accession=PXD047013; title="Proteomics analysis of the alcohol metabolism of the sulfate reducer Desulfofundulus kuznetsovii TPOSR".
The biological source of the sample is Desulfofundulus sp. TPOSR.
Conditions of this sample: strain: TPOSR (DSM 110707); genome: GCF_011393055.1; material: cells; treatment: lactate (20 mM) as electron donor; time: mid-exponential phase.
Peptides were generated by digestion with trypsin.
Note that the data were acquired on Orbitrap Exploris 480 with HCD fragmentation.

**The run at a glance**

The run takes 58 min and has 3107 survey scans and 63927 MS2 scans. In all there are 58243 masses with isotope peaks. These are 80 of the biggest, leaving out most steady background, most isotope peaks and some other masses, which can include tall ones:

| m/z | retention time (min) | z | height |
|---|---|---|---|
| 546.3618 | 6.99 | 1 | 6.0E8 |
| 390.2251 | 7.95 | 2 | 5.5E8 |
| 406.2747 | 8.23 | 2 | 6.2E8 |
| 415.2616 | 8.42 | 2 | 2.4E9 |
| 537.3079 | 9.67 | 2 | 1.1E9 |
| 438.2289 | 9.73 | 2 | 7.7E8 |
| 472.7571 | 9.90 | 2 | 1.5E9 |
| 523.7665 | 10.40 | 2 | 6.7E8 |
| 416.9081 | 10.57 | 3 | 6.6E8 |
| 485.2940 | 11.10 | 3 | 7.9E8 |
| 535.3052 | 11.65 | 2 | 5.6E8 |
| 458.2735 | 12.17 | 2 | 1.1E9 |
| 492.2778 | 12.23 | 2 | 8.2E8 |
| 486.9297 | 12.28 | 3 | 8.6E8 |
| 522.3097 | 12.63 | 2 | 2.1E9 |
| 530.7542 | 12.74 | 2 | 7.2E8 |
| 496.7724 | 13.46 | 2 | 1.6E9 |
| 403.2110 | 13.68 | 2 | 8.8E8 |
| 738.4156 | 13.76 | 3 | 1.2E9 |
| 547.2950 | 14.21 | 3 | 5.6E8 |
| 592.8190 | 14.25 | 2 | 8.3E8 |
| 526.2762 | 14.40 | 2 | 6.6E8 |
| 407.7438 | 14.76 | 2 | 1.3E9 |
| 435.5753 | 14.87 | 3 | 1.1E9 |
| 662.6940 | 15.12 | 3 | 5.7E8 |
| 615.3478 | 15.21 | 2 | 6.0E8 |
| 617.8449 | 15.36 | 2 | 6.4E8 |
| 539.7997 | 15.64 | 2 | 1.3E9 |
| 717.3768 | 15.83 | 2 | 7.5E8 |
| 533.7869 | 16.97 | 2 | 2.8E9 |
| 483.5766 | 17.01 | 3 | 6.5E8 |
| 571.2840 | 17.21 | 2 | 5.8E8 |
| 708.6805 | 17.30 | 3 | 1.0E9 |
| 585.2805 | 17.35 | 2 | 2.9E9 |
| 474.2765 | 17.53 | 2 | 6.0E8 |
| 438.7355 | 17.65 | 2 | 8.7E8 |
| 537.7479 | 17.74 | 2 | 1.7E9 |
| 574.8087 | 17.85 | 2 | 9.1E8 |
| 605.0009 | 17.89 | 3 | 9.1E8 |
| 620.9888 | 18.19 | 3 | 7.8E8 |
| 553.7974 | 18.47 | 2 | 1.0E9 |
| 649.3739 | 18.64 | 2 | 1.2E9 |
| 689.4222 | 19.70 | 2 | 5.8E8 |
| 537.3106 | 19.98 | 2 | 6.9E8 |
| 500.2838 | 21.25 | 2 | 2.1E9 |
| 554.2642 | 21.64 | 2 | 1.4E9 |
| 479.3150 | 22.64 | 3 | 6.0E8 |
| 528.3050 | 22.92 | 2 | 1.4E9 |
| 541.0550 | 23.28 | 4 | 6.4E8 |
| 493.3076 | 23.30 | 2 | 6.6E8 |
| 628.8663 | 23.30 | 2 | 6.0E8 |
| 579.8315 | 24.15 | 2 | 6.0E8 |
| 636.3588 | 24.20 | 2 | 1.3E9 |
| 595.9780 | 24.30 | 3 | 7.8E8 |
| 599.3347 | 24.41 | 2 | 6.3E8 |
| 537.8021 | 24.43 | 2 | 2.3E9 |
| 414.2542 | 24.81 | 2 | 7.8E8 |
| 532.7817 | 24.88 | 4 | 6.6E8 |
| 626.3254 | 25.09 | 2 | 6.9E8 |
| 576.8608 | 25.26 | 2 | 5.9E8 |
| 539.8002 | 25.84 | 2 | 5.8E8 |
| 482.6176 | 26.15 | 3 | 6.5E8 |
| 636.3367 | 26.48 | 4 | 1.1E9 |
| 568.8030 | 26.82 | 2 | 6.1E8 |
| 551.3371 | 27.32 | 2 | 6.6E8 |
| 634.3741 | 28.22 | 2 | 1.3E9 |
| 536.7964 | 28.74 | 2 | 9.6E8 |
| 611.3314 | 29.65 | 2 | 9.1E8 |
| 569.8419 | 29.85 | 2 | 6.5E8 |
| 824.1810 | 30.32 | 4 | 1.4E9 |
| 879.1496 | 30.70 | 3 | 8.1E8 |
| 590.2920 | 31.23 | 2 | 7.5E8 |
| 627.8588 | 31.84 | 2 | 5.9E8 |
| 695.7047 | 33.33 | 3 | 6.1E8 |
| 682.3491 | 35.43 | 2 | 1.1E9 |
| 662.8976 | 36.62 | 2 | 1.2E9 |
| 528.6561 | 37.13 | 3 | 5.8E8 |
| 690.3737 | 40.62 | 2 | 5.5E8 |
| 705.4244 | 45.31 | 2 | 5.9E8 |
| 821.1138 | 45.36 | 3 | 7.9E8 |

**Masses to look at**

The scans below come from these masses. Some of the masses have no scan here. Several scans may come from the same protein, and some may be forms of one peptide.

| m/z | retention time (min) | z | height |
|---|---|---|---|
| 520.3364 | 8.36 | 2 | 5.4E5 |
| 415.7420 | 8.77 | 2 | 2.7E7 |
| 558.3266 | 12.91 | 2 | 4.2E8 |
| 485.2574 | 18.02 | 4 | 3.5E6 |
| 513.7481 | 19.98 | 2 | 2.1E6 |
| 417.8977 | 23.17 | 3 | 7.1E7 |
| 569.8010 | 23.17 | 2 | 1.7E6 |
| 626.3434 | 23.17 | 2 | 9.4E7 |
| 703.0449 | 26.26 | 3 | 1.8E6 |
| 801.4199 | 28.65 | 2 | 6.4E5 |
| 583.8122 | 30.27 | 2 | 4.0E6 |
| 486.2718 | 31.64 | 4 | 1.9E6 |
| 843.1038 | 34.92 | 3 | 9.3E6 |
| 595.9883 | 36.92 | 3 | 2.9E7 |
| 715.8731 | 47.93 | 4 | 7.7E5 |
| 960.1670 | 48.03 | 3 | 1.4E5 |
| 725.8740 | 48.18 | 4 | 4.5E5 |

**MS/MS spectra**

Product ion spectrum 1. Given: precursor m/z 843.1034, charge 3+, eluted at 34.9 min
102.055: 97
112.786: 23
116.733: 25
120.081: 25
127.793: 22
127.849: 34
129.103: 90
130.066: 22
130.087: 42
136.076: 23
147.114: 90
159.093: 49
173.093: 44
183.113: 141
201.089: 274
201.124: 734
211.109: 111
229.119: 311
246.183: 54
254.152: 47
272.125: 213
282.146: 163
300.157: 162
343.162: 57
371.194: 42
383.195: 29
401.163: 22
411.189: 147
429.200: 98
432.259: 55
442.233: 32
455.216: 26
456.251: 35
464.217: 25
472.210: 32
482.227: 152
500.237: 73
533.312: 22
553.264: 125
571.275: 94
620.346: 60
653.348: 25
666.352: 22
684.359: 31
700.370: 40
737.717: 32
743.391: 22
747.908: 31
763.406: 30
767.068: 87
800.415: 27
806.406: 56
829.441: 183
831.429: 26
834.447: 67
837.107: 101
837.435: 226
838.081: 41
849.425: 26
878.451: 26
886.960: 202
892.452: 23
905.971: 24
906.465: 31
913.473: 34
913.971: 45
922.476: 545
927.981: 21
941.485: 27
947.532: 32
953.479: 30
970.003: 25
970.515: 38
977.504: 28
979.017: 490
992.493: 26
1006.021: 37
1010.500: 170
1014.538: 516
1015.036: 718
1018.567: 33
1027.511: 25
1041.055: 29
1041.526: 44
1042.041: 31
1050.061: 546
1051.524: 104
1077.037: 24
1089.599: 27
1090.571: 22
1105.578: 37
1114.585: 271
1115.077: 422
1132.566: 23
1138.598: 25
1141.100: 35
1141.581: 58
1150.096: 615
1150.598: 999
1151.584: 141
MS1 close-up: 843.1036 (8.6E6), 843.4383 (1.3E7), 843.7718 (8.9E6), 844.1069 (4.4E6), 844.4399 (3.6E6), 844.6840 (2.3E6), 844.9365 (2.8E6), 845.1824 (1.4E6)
Possible sequences: {"EVAEAALADYSRLKGFGESTWVK": "99%"}
Fragment matches:
a(1): 102.06
imm. F: 120.08
y(1)-H2O: 129.10
y(1)-NH3: 130.09
imm. Y: 136.08
y(1): 147.11
imm. W: 159.09
internal AE-CO: 173.09
internal AE: 201.09
a(2): 201.12
b(2)-H2O: 211.11
b(2): 229.12
y(2): 246.18
internal AEA: 272.13
b(3)-H2O: 282.15
b(3): 300.16
internal AEAA: 343.16
internal VAEA: 371.19
b(4)-H2O: 411.19
b(4): 429.20
y(3): 432.26
b(5)-H2O: 482.23
b(5): 500.24
y(4): 533.31
b(6)-H2O: 553.26
b(6): 571.28
y(5): 620.35
b(7)-H2O: 666.35
b(7): 684.36
y(20)^3+: 743.39
y(13)^2+: 747.91
y(21)^3+: 767.07
y(7): 806.41
y(14)^2+: 829.44
prec-H2O^3+: 837.11
prec-NH3^3+: 837.44
y(15)-NH3^2+: 878.45
y(15)^2+: 886.96
y(16)-H2O^2+: 913.47
y(16)-NH3^2+: 913.97
y(16)^2+: 922.48
y(8): 953.48
y(17)-H2O^2+: 970.00
y(17)-NH3^2+: 970.52
y(17)^2+: 979.02
y(9)-H2O: 992.49
y(18)-NH3^2+: 1006.02
y(9): 1010.50
y(18)^2+: 1014.54
y(18)^2+ isotope: 1015.04
y(19)-H2O^2+: 1041.06
y(19)^2+: 1050.06
y(20)-H2O^2+: 1105.58
y(20)^2+: 1114.59
y(20)^2+ isotope: 1115.08
b(21)-H2O^2+: 1132.57
y(10): 1138.60
y(21)-H2O^2+: 1141.10
y(21)-NH3^2+: 1141.58
y(21)^2+: 1150.10
y(21)^2+ isotope: 1150.60

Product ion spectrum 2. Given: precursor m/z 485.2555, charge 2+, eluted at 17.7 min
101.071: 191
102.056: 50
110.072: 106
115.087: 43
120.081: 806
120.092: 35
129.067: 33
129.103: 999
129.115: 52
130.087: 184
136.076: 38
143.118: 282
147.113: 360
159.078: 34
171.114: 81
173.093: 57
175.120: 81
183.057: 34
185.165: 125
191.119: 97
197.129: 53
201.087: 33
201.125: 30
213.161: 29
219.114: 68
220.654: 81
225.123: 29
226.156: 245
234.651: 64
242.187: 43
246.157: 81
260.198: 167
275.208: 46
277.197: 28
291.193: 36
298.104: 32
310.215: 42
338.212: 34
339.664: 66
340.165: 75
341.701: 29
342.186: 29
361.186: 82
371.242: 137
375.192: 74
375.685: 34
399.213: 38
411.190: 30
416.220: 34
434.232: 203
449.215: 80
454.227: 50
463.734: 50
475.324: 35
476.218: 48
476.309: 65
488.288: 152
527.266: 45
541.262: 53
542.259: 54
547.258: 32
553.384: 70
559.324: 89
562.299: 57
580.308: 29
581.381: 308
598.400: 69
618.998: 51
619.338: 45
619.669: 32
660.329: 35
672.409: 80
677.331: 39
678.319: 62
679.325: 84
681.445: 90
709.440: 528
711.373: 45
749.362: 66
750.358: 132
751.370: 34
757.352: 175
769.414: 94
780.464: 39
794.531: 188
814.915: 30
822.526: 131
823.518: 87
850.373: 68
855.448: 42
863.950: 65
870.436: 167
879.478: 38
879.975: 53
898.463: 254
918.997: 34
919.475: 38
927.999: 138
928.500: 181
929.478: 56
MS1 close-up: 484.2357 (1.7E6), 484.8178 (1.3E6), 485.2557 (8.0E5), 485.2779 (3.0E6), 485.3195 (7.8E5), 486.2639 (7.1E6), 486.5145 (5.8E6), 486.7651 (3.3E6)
Possible sequences: {"AED(-h2o)LALEAR": "40%"}
Fragment matches:
imm. E: 102.06
imm. R: 129.12
a(2): 173.09
y(1): 175.12
b(2): 201.09
y(2): 246.16
b(3): 298.10
y(3): 375.19
b(4): 411.19
y(4): 488.29
y(5): 559.32
y(6): 672.41
y(7): 769.41
y(8): 898.46

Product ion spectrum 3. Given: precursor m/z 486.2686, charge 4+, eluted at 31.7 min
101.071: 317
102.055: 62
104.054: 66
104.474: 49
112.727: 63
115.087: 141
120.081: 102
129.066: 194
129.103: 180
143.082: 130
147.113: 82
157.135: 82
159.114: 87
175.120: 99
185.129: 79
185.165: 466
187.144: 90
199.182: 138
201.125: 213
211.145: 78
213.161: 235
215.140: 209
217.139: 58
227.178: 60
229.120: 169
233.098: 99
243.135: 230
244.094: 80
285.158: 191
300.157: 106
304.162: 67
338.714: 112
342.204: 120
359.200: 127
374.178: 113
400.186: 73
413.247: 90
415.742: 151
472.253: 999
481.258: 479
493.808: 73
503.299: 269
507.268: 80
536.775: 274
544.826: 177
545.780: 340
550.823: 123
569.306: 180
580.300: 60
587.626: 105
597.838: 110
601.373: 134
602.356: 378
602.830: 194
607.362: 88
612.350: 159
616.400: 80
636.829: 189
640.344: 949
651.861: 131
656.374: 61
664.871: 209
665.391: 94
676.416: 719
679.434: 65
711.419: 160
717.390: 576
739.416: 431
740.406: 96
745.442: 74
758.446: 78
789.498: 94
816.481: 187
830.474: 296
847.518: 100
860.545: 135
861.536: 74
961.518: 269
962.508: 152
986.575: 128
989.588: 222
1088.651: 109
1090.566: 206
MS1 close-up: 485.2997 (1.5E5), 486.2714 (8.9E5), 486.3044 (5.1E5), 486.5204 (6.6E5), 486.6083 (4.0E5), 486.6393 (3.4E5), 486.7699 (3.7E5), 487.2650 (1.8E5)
Possible sequences: {"RSIDPAVLEMIDVAKER": "99%"}
Fragment matches:
imm. E: 102.06
imm. M: 104.05
y(1): 175.12
internal VL-CO: 185.17
internal SI: 201.13
internal VL: 213.16
internal LE-CO: 215.14
internal ID: 229.12
internal LE: 243.14
b(5)^2+: 285.16
y(2): 304.16
internal VLE: 342.20
y(6)^2+: 359.20
internal LEM: 374.18
y(7)^2+: 415.74
b(4): 472.25
y(8)^2+: 481.26
y(4): 503.30
y(9)-H2O^2+: 536.78
y(9)^2+: 545.78
b(5): 569.31
y(5): 602.36
a(6): 612.35
b(6): 640.34
y(11)^2+: 651.86
a(7): 711.42
y(6): 717.39
b(7): 739.42
y(7): 830.47
y(8): 961.52
y(9): 1090.57
Apparently also in the isolation window: AAILVEALPYIRK, charge 3, m/z 486.30; its peaks: b(2) 143.08, y(1) 147.11, y(5) 676.42, y(6) 789.50, y(8) 989.59, y(9) 1088.65

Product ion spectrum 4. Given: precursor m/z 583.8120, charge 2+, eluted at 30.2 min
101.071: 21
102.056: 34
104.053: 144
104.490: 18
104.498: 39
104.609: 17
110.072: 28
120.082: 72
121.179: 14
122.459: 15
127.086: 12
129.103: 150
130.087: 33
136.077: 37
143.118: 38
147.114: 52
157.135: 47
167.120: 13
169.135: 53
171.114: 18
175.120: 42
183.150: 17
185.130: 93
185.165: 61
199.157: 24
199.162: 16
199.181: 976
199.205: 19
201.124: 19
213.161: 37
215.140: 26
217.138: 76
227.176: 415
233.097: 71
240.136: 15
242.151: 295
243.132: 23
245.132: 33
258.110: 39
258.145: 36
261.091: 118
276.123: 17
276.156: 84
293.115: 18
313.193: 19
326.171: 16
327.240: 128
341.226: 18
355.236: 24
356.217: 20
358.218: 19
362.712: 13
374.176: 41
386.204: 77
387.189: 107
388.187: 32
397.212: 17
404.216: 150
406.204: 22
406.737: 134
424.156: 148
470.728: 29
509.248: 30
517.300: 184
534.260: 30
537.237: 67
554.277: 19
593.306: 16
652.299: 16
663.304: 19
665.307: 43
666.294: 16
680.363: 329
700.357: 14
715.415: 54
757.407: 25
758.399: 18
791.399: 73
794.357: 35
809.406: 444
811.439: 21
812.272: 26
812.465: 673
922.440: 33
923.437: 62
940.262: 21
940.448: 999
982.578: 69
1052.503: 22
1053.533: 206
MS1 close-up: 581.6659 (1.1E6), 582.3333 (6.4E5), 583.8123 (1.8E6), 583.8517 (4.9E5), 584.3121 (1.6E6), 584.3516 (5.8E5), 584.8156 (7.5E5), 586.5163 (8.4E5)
Possible sequences: {"LLMEYLQEK": "99%"}
Fragment matches:
imm. Q: 101.07
imm. E: 102.06
imm. M: 104.05
y(1)-H2O: 129.10
y(1)-NH3: 130.09
imm. Y: 136.08
y(1): 147.11
a(2): 199.18
internal LM-CO: 217.14
b(2): 227.18
internal ME-CO: 233.10
internal LM: 245.13
internal QE: 258.11
y(2)-H2O: 258.15
internal ME: 261.09
y(2): 276.16
internal EY: 293.12
b(3): 358.22
internal LME: 374.18
y(3)-H2O: 386.20
y(3)-NH3: 387.19
y(3): 404.22
internal MEY: 424.16
y(7)^2+: 470.73
y(4): 517.30
internal EYLQ: 534.26
internal LMEY: 537.24
y(5): 680.36
y(6)-H2O: 791.40
y(6): 809.41
y(7)-H2O: 922.44
y(7): 940.45
y(8): 1053.53
Apparently also in the isolation window: LAGLPGEILQR, charge 2, m/z 583.85; its peaks: y(1) 175.12, b(2) 185.13, b(3) 242.15, b(4) 355.24, y(6) 715.42, y(7) 812.47, y(9) 982.58

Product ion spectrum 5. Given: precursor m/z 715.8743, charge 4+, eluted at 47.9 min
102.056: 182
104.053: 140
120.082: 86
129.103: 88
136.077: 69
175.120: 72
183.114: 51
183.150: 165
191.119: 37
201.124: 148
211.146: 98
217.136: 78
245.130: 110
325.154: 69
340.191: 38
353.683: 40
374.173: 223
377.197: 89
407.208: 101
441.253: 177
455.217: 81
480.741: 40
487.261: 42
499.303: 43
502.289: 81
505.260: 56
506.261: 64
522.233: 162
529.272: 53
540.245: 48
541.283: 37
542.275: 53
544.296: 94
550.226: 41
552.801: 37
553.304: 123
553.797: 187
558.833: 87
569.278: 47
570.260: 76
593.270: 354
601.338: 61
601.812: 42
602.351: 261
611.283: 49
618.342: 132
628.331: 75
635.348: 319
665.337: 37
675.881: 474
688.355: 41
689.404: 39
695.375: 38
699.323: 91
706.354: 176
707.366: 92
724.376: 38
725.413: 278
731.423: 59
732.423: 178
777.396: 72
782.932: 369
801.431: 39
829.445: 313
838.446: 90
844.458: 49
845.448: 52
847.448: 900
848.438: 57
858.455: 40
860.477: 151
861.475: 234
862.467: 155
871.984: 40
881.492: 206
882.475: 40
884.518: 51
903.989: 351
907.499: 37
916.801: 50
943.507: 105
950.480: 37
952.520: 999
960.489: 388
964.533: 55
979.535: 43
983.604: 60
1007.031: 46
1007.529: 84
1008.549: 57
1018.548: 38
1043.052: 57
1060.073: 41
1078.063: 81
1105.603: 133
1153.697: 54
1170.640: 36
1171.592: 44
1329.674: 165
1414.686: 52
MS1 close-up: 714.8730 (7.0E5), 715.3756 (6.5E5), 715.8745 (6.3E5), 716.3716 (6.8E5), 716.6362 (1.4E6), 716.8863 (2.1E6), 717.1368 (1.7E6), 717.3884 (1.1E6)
Possible sequences: unassigned

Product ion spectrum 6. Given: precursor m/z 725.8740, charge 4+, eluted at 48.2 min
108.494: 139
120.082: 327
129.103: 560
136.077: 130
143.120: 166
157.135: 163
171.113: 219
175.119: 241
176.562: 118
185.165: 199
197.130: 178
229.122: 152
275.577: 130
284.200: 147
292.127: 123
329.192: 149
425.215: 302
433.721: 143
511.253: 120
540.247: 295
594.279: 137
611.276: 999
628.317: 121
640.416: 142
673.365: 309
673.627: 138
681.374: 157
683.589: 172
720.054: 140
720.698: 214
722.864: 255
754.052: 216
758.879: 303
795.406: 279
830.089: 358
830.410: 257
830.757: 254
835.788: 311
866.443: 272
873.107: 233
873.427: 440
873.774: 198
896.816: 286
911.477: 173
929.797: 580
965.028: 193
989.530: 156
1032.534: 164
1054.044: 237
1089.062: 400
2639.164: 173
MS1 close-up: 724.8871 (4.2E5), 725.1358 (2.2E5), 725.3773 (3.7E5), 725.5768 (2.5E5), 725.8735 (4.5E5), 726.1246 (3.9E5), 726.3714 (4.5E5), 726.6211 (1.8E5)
Possible sequences: {"IGIETEGKDDITLAKEVAEAALADYSR with a sodium ion in place of a proton (+21.982 Da) (unlocalised)": "90%"}
Fragment matches:
imm. Y: 136.08
a(2): 143.12
b(2): 171.11
y(1): 175.12
internal DI: 229.12
b(3): 284.20
y(3): 425.22
y(8)^2+: 433.72
y(4): 540.25
y(11)^2+: 594.28
y(5): 611.28
b(12)-NH3^2+: 628.32
y(13)^2+: 722.86
y(7): 795.41
y(23)^3+: 830.09
y(8): 866.44
y(24)^3+: 873.11
y(26)^3+: 929.80
b(21)^2+: 1089.06

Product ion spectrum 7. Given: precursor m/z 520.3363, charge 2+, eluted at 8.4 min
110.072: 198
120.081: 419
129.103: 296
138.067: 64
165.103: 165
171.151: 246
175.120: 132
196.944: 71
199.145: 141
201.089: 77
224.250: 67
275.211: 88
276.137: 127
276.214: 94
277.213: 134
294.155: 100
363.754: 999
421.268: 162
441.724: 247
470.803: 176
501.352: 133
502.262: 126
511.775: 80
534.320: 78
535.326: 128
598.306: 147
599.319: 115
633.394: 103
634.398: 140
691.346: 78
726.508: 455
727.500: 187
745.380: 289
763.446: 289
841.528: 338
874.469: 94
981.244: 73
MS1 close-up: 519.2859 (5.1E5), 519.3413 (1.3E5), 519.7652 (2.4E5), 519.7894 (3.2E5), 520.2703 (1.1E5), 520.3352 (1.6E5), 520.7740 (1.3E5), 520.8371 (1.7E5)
Possible sequences: {"VVDPKVVKR": "99%"}
Fragment matches:
a(2): 171.15
y(1): 175.12
b(2): 199.15
y(6)^2+: 363.75
y(7)^2+: 421.27
y(8)^2+: 470.80
y(4): 501.35
y(6): 726.51
y(7): 841.53

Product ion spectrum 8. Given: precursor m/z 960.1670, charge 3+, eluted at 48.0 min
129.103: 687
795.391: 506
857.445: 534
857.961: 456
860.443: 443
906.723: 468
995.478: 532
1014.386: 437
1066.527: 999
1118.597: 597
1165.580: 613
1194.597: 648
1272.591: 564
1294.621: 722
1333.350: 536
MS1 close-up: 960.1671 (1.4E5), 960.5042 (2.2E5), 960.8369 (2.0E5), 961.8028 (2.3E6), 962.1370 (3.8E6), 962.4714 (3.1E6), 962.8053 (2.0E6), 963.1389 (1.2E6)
Possible sequences: {"IGIETEGKDDITLAKEVAEAALADYSR": "60%"}
Fragment matches:
y(7): 795.39
b(16)^2+: 857.45
y(9): 995.48
y(10): 1066.53
y(11): 1165.58
y(12): 1294.62

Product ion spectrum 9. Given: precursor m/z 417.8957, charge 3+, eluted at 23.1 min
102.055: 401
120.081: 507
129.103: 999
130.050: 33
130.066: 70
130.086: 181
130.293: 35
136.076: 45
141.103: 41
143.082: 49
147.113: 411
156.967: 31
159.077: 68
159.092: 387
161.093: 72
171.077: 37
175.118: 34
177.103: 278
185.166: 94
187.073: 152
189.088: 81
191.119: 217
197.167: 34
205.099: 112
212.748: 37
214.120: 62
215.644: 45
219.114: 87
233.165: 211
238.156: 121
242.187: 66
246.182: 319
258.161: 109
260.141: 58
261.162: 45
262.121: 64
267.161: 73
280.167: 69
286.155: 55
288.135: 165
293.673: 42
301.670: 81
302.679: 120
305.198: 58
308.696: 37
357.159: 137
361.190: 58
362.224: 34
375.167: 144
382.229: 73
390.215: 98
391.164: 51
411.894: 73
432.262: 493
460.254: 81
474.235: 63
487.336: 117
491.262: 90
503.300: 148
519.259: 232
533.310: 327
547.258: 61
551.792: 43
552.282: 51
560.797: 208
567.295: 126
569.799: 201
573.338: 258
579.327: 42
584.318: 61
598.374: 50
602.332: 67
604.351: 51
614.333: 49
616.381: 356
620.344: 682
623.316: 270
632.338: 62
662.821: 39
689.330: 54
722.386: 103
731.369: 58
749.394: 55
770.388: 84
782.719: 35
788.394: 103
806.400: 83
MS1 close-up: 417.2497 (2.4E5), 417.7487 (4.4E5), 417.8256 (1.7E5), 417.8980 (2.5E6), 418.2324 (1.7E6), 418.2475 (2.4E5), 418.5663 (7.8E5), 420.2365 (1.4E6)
Relative to scan 1, the neutral mass is about 1275.62 Da lighter. Recurring here: that scan's y(1), y(2), y(3), y(4), y(5) and y(7).
Possible sequences: {"LKGFGESTWVK": "90%"}
Fragment matches:
imm. E: 102.06
imm. F: 120.08
y(1)-H2O: 129.10
y(1)-NH3: 130.09
b(3)-H2O^2+: 141.10
y(1): 147.11
imm. W: 159.09
b(2): 242.19
y(2): 246.18
internal GFG: 262.12
y(4)^2+: 267.16
y(5)-H2O^2+: 301.67
internal STW-H2O: 357.16
internal STW: 375.17
internal KGFG: 390.22
internal GFGE: 391.16
prec-H2O^3+: 411.89
y(3): 432.26
internal STWV: 474.24
b(5): 503.30
y(4): 533.31
y(10)-H2O^2+: 560.80
y(10)^2+: 569.80
y(5)-H2O: 602.33
a(6): 604.35
b(6)-H2O: 614.33
y(5): 620.34
b(6): 632.34
y(6)-H2O: 731.37
y(6): 749.39
y(7)-H2O: 788.39
y(7): 806.40

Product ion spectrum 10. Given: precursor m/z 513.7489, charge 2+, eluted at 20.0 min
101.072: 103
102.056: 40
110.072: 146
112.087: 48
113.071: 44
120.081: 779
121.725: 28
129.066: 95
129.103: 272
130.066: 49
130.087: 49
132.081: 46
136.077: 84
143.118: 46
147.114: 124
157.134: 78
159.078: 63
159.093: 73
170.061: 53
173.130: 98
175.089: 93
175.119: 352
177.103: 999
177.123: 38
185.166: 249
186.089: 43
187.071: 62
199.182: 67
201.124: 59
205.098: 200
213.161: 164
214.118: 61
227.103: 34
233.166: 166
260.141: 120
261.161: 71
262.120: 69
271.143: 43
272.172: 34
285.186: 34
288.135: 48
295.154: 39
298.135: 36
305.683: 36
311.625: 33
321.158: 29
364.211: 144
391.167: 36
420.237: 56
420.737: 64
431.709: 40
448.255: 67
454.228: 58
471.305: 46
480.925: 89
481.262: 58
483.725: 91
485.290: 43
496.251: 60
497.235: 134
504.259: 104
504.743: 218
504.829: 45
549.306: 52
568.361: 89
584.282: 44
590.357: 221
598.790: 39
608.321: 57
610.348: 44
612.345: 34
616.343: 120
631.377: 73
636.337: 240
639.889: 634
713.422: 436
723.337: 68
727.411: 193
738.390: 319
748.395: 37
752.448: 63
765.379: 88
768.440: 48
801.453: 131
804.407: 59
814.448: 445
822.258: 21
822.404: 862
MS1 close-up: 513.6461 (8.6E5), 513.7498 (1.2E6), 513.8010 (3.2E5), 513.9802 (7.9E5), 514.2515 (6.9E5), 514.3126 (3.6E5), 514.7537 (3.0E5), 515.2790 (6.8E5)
Possible sequences: {"GFGESTW(ox)VK": "75%"}
Fragment matches:
imm. E: 102.06
imm. F: 120.08
y(1)-H2O: 129.10
y(1)-NH3: 130.09
y(1): 147.11
imm. W: 159.09
a(2): 177.10
b(2): 205.10
b(3): 262.12
b(4): 391.17
y(3): 448.26
prec-H2O^2+: 504.74
y(4): 549.31
y(5): 636.34
y(6): 765.38
y(7): 822.40

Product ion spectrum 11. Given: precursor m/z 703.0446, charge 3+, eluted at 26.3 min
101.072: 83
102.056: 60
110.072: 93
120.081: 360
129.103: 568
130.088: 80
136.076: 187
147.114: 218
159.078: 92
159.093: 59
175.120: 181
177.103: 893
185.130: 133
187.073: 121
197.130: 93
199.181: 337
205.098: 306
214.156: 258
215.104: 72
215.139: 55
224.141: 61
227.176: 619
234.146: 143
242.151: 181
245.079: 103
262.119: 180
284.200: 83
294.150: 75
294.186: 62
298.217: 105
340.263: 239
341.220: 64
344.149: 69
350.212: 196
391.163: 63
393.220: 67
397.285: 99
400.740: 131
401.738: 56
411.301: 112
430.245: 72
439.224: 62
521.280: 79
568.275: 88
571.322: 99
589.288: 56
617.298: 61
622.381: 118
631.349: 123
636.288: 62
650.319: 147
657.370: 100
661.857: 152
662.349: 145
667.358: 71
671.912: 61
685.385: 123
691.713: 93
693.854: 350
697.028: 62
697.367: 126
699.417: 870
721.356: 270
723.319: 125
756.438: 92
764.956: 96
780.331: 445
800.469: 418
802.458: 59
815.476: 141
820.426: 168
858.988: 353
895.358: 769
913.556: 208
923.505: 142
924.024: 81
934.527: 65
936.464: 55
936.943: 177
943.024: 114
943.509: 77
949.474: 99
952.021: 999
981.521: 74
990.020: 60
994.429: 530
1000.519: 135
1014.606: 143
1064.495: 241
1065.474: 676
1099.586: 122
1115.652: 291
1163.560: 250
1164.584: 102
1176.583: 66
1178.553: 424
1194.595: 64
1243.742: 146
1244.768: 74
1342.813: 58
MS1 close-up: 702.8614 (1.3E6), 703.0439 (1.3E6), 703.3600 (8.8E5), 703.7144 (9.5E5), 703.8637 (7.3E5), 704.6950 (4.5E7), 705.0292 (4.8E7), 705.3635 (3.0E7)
Possible sequences: {"GFGESTWVKTTITPGRLEK": "99%"}
Fragment matches:
imm. E: 102.06
imm. F: 120.08
y(1)-H2O: 129.10
y(1)-NH3: 130.09
y(1): 147.11
imm. W: 159.09
a(2): 177.10
b(2): 205.10
b(3): 262.12
y(6)^2+: 350.21
b(4): 391.16
y(7)^2+: 400.74
b(11)-NH3^2+: 589.29
y(11)^2+: 622.38
y(12)^2+: 671.91
prec-NH3^3+: 697.37
y(6): 699.42
y(13)-NH3^2+: 756.44
y(13)^2+: 764.96
y(7): 800.47
y(14)^2+: 815.48
y(15)^2+: 858.99
y(8): 913.56
y(16)^2+: 923.51
y(17)-H2O^2+: 943.02
y(17)-NH3^2+: 943.51
y(17)^2+: 952.02
y(9): 1014.61
y(10): 1115.65
b(11)-H2O: 1176.58
b(11): 1194.60
y(11): 1243.74
y(12): 1342.81

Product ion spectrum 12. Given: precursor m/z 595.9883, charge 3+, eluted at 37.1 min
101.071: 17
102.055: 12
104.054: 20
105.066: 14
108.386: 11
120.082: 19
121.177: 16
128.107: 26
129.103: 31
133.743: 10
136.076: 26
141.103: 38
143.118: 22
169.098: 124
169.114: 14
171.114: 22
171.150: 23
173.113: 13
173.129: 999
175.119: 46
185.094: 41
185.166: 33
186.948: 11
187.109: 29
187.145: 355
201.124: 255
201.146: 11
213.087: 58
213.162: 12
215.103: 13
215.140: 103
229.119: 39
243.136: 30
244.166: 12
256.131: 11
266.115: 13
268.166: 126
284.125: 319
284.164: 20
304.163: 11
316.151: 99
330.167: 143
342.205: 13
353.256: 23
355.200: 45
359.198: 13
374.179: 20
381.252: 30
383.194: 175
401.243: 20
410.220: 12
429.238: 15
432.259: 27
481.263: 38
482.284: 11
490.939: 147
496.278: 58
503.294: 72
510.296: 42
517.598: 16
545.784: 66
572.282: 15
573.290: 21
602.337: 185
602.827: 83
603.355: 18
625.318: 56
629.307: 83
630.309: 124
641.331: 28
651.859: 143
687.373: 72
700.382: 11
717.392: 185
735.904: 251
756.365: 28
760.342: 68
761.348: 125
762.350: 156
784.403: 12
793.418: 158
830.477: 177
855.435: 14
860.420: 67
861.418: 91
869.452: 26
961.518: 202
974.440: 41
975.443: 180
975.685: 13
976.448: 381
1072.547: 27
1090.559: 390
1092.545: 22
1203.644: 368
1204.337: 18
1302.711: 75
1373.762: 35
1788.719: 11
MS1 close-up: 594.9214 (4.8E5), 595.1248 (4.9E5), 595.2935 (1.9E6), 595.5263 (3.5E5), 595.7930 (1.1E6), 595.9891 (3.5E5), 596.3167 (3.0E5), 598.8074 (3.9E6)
Relative to scan 3, the neutral mass is about 156.10 Da lighter. The peaks in common include scan 3's y(6), y(6)^2+, y(7), y(8), y(8)^2+, y(9), y(9)^2+ and y(11)^2+. Shifted by that mass: scan 3's b(4) to 316.15 (b(3) here).
Possible sequences: {"SIDPAVLEMIDVAKER": "99%"}
Fragment matches:
imm. E: 102.06
imm. M: 104.05
internal PA-CO: 141.10
internal AV-CO: 143.12
internal PA: 169.10
internal AV: 171.11
a(2): 173.13
y(1): 175.12
internal DP-CO: 185.09
internal VL-CO: 185.17
internal DV-CO: 187.11
b(2): 201.12
internal DP: 213.09
internal VL: 213.16
internal DV: 215.10
internal LE-CO: 215.14
internal ID: 229.12
internal LE: 243.14
internal PAV: 268.17
internal DPA: 284.13
y(2): 304.16
b(3): 316.15
internal VLE: 342.21
y(6)^2+: 359.20
internal PAVL: 381.25
internal DPAV: 383.19
y(3): 432.26
y(8)^2+: 481.26
y(13)^3+: 490.94
y(4): 503.29
internal PAVLE: 510.30
y(9)^2+: 545.78
internal PAVLEM: 641.33
y(11)^2+: 651.86
y(12)^2+: 687.37
y(6): 717.39
y(13)^2+: 735.90
y(14)^2+: 793.42
y(7): 830.48
y(8): 961.52
y(9)-H2O: 1072.55
y(9): 1090.56
y(10): 1203.64
y(11): 1302.71

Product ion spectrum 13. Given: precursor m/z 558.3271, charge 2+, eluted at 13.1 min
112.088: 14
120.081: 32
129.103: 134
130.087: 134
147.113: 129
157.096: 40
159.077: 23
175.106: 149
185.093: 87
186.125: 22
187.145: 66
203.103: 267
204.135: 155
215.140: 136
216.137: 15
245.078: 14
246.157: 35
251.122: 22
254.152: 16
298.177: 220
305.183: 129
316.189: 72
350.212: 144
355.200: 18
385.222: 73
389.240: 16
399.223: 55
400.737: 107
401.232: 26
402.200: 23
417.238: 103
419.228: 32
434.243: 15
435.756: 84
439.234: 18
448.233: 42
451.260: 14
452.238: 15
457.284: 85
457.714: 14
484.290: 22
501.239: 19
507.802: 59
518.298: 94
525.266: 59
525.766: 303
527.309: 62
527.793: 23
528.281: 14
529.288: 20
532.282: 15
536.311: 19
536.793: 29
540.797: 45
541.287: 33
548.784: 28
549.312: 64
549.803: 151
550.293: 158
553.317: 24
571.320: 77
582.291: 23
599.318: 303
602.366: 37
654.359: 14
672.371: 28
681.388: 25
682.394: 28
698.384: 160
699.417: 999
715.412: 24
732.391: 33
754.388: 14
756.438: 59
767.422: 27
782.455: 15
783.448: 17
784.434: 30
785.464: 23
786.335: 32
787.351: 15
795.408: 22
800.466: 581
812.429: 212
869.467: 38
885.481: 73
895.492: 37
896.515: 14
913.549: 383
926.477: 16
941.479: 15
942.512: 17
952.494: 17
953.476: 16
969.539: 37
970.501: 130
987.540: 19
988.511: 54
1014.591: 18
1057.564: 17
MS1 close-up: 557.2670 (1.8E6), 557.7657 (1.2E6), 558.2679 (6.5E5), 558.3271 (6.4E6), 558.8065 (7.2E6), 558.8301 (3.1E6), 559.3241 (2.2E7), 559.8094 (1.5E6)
Compared with scan 11, this peptide measures about 991.47 Da lighter. The peaks in common include scan 11's y(1), y(6), y(6)^2+, y(7), y(7)^2+, y(8) and y(9).
Possible sequences: {"TTITPGRLEK": "99%"}
Fragment matches:
imm. R-NH3: 112.09
y(1)-H2O: 129.10
y(1)-NH3: 130.09
y(1): 147.11
a(2): 175.11
b(2)-H2O: 185.09
internal TI-CO: 187.15
b(2): 203.10
internal TI: 215.14
b(3)-H2O: 298.18
b(3): 316.19
y(6)^2+: 350.21
b(7)-H2O^2+: 355.20
y(3): 389.24
b(4)-H2O: 399.22
y(7)^2+: 400.74
b(4): 417.24
y(8)^2+: 457.28
y(9)^2+: 507.80
y(5): 602.37
y(6)-NH3: 682.39
y(6): 699.42
y(7)-H2O: 782.46
y(7)-NH3: 783.45
y(7): 800.47
y(8)-NH3: 896.52
y(8): 913.55
b(9): 969.54
y(9): 1014.59
Apparently also in the isolation window: RIDVDVNTGK, charge 2, m/z 558.81; its peaks: y(2) 204.14, y(3) 305.18, b(3) 385.22, y(4) 419.23, b(4) 484.29, y(5) 518.30, b(5) 599.32, b(6) 698.38, y(7) 732.39, b(7) 812.43, b(9) 970.50

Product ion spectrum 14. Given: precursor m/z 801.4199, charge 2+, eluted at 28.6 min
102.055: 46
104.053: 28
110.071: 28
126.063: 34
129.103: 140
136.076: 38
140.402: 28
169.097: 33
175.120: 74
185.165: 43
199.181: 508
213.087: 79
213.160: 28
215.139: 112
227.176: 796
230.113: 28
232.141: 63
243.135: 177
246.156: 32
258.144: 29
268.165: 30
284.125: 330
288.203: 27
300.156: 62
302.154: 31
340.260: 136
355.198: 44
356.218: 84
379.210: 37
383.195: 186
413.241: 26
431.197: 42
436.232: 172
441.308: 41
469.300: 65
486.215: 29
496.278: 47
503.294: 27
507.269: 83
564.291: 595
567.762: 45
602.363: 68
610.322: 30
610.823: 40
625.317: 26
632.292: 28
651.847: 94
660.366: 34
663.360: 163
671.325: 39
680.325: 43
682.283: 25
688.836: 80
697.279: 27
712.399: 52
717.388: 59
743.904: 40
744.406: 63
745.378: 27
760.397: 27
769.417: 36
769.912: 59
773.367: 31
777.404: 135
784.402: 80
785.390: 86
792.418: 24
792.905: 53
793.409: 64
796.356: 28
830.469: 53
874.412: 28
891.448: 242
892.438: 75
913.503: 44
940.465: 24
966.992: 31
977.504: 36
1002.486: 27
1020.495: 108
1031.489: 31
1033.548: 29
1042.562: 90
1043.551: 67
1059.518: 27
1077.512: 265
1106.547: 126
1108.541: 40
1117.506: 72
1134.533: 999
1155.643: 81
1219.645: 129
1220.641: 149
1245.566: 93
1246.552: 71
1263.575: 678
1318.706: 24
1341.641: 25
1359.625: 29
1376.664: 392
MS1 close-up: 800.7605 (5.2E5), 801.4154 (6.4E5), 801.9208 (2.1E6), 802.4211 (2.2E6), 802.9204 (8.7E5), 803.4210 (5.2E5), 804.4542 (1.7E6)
Relative to scan 12, the neutral mass is about 184.12 Da lighter. Recurring here: that scan's y(1), y(4), y(6) and y(7).
Possible sequences: {"DPAVLEM(ox)IDVAKER": "90%"}
Fragment matches:
imm. E: 102.06
imm. M: 104.05
y(1): 175.12
b(2): 213.09
b(3): 284.13
a(4): 355.20
b(4): 383.20
b(5): 496.28
y(4): 503.29
y(5): 602.36
y(10)^2+: 610.32
y(10)^2+ isotope: 610.82
b(6): 625.32
y(6): 717.39
y(13)^2+: 743.90
y(13)^2+ isotope: 744.41
prec-CH4SO^2+: 769.42
prec-H2O^2+: 792.42
prec-NH3^2+: 792.91
prec-NH3^2+ isotope: 793.41
y(7): 830.47
y(8): 977.50
y(9)-CH4SO: 1042.56
y(9): 1106.55
y(10)-CH4SO: 1155.64
y(10): 1219.65
y(10) isotope: 1220.64
y(11): 1318.71

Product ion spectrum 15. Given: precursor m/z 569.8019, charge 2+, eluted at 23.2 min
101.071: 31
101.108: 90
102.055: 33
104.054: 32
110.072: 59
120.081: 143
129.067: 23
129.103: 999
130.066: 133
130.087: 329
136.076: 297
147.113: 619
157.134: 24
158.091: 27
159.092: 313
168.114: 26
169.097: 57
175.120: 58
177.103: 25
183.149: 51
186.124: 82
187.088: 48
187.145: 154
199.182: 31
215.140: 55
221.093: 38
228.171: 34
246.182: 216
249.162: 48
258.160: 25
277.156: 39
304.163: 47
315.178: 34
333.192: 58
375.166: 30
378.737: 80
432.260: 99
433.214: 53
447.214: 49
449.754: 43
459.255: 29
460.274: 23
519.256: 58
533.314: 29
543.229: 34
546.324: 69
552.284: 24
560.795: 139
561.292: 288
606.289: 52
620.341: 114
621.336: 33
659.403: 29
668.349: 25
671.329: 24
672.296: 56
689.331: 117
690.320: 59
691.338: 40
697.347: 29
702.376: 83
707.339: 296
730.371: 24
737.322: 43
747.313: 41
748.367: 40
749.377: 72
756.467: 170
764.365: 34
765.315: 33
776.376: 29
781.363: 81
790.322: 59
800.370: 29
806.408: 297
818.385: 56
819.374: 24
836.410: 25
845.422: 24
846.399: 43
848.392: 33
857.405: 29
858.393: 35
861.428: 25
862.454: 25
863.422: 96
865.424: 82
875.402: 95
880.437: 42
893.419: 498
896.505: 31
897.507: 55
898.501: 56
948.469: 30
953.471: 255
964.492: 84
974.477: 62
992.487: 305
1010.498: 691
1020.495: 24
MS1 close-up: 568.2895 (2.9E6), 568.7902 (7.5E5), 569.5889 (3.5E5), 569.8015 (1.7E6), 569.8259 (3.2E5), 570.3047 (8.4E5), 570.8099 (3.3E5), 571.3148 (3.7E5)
Compared with scan 9, this peptide measures about 113.08 Da lighter. The two peak together, so the shorter may have broken off the longer in the ion source. The peaks in common include that scan's y(1), y(2), y(3), y(4), y(5), y(6) and y(7). Moved by the same mass: scan 9's b(6) to 519.26 (b(5) here).
Possible sequences: {"KGFGESTWVK": "99%"}
Fragment matches:
a(1): 101.11
imm. E: 102.06
imm. F: 120.08
y(1)-H2O: 129.10
y(1)-NH3: 130.09
y(1): 147.11
imm. W: 159.09
b(2)-H2O: 168.11
b(2)-NH3: 169.10
b(2): 186.12
y(2)-H2O: 228.17
y(2): 246.18
b(3)-H2O: 315.18
b(3): 333.19
internal STW: 375.17
y(3): 432.26
b(8)^2+: 447.21
b(5): 519.26
y(4): 533.31
prec-H2O^2+: 560.80
prec-NH3^2+: 561.29
b(6): 606.29
y(5): 620.34
b(7)-H2O: 689.33
b(7): 707.34
y(6): 749.38
y(7): 806.41
a(8): 865.42
b(8)-H2O: 875.40
b(8): 893.42
y(8): 953.47
a(9): 964.49
b(9)-H2O: 974.48
b(9): 992.49
y(9): 1010.50

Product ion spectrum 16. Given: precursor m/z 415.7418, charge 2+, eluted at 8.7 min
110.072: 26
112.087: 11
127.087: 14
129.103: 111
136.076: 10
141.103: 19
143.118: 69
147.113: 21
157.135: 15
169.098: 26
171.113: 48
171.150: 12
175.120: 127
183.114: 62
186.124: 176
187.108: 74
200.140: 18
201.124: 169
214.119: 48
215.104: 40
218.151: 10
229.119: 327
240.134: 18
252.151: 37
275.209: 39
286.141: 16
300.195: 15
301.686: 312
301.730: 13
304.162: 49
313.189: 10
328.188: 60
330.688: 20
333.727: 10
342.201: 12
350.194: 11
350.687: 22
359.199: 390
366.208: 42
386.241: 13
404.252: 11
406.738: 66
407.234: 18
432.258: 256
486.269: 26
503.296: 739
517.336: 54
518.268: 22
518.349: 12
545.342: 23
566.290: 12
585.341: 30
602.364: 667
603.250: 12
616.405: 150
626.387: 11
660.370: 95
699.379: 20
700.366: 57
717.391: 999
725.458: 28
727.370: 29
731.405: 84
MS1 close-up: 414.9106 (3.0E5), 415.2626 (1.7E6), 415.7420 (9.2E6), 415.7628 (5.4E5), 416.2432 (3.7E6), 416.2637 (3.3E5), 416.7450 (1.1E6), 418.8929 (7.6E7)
Against scan 12, this peptide measures about 955.47 Da lighter. Recurring here: scan 12's y(1), y(2), y(3), y(4), y(6) and y(6)^2+.
Possible sequences: {"IDVAKER": "99%"}
Fragment matches:
imm. R-NH3: 112.09
internal VA-CO: 143.12
internal VA: 171.11
y(1): 175.12
internal DV-CO: 187.11
internal AK: 200.14
a(2): 201.12
internal DV: 215.10
b(2): 229.12
y(4)^2+: 252.15
internal DVA: 286.14
a(3): 300.20
y(5)^2+: 301.69
y(2): 304.16
b(3): 328.19
y(6)-H2O^2+: 350.19
y(6)-NH3^2+: 350.69
y(6)^2+: 359.20
prec-H2O^2+: 406.74
y(3): 432.26
y(4)-NH3: 486.27
y(4): 503.30
y(5)-NH3: 585.34
y(5): 602.36
y(6)-H2O: 699.38
y(6)-NH3: 700.37
y(6): 717.39

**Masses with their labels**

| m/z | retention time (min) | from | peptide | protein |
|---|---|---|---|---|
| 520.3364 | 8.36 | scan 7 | VVDPKVVKR | Carbon monoxide dehydrogenase (A0A1M6DNM0) |
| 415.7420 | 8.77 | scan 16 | IDVAKER | Carbon monoxide dehydrogenase (A0A1M6DNM0) |
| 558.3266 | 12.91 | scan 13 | TTITPGRLEK | Carbon monoxide dehydrogenase (A0A1M6DNM0) |
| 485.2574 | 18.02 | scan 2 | AED(-h2o)LALEAR (only a guess) | C_GCAxxG_C_C family probable redox protein (A0A1M6KWE7), if the peptide is right |
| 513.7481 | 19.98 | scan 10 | GFGESTW(ox)VK (uncertain) | Carbon monoxide dehydrogenase (A0A1M6DNM0), if the peptide is right |
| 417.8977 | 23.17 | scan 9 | LKGFGESTWVK | Carbon monoxide dehydrogenase (A0A1M6DNM0) |
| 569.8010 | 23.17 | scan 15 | KGFGESTWVK | Carbon monoxide dehydrogenase (A0A1M6DNM0) |
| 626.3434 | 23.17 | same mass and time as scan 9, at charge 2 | LKGFGESTWVK | Carbon monoxide dehydrogenase (A0A1M6DNM0) |
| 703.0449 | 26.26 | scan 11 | GFGESTWVKTTITPGRLEK | Carbon monoxide dehydrogenase (A0A1M6DNM0) |
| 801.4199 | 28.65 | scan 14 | DPAVLEM(ox)IDVAKER | Carbon monoxide dehydrogenase (A0A1M6DNM0) |
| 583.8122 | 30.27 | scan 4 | LLMEYLQEK | C_GCAxxG_C_C family probable redox protein (A0A1M6KWE7) |
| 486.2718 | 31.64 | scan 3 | RSIDPAVLEMIDVAKER | Carbon monoxide dehydrogenase (A0A1M6DNM0) |
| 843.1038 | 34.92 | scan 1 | EVAEAALADYSRLKGFGESTWVK | Carbon monoxide dehydrogenase (A0A1M6DNM0) |
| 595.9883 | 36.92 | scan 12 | SIDPAVLEMIDVAKER | Carbon monoxide dehydrogenase (A0A1M6DNM0) |
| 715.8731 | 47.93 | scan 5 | unknown | - |
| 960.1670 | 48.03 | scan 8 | IGIETEGKDDITLAKEVAEAALADYSR (uncertain) | Carbon monoxide dehydrogenase (A0A1M6DNM0), if the peptide is right |
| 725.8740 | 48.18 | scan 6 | IGIETEGKDDITLAKEVAEAALADYSR + a sodium ion in place of a proton (+21.982 Da) (site open) | Carbon monoxide dehydrogenase (A0A1M6DNM0) |

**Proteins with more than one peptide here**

- Scans 1, 3, 6, 7, 9, 11, 12, 13, 14, 15 and 16: 11 peptides of Carbon monoxide dehydrogenase (SAMN02745219_00985, A0A1M6DNM0, Desulfofundulus thermosubterraneus). These scans cover residues 19-43 and 150-197 of its 671 residues. Scans 8 and 10 may belong here too.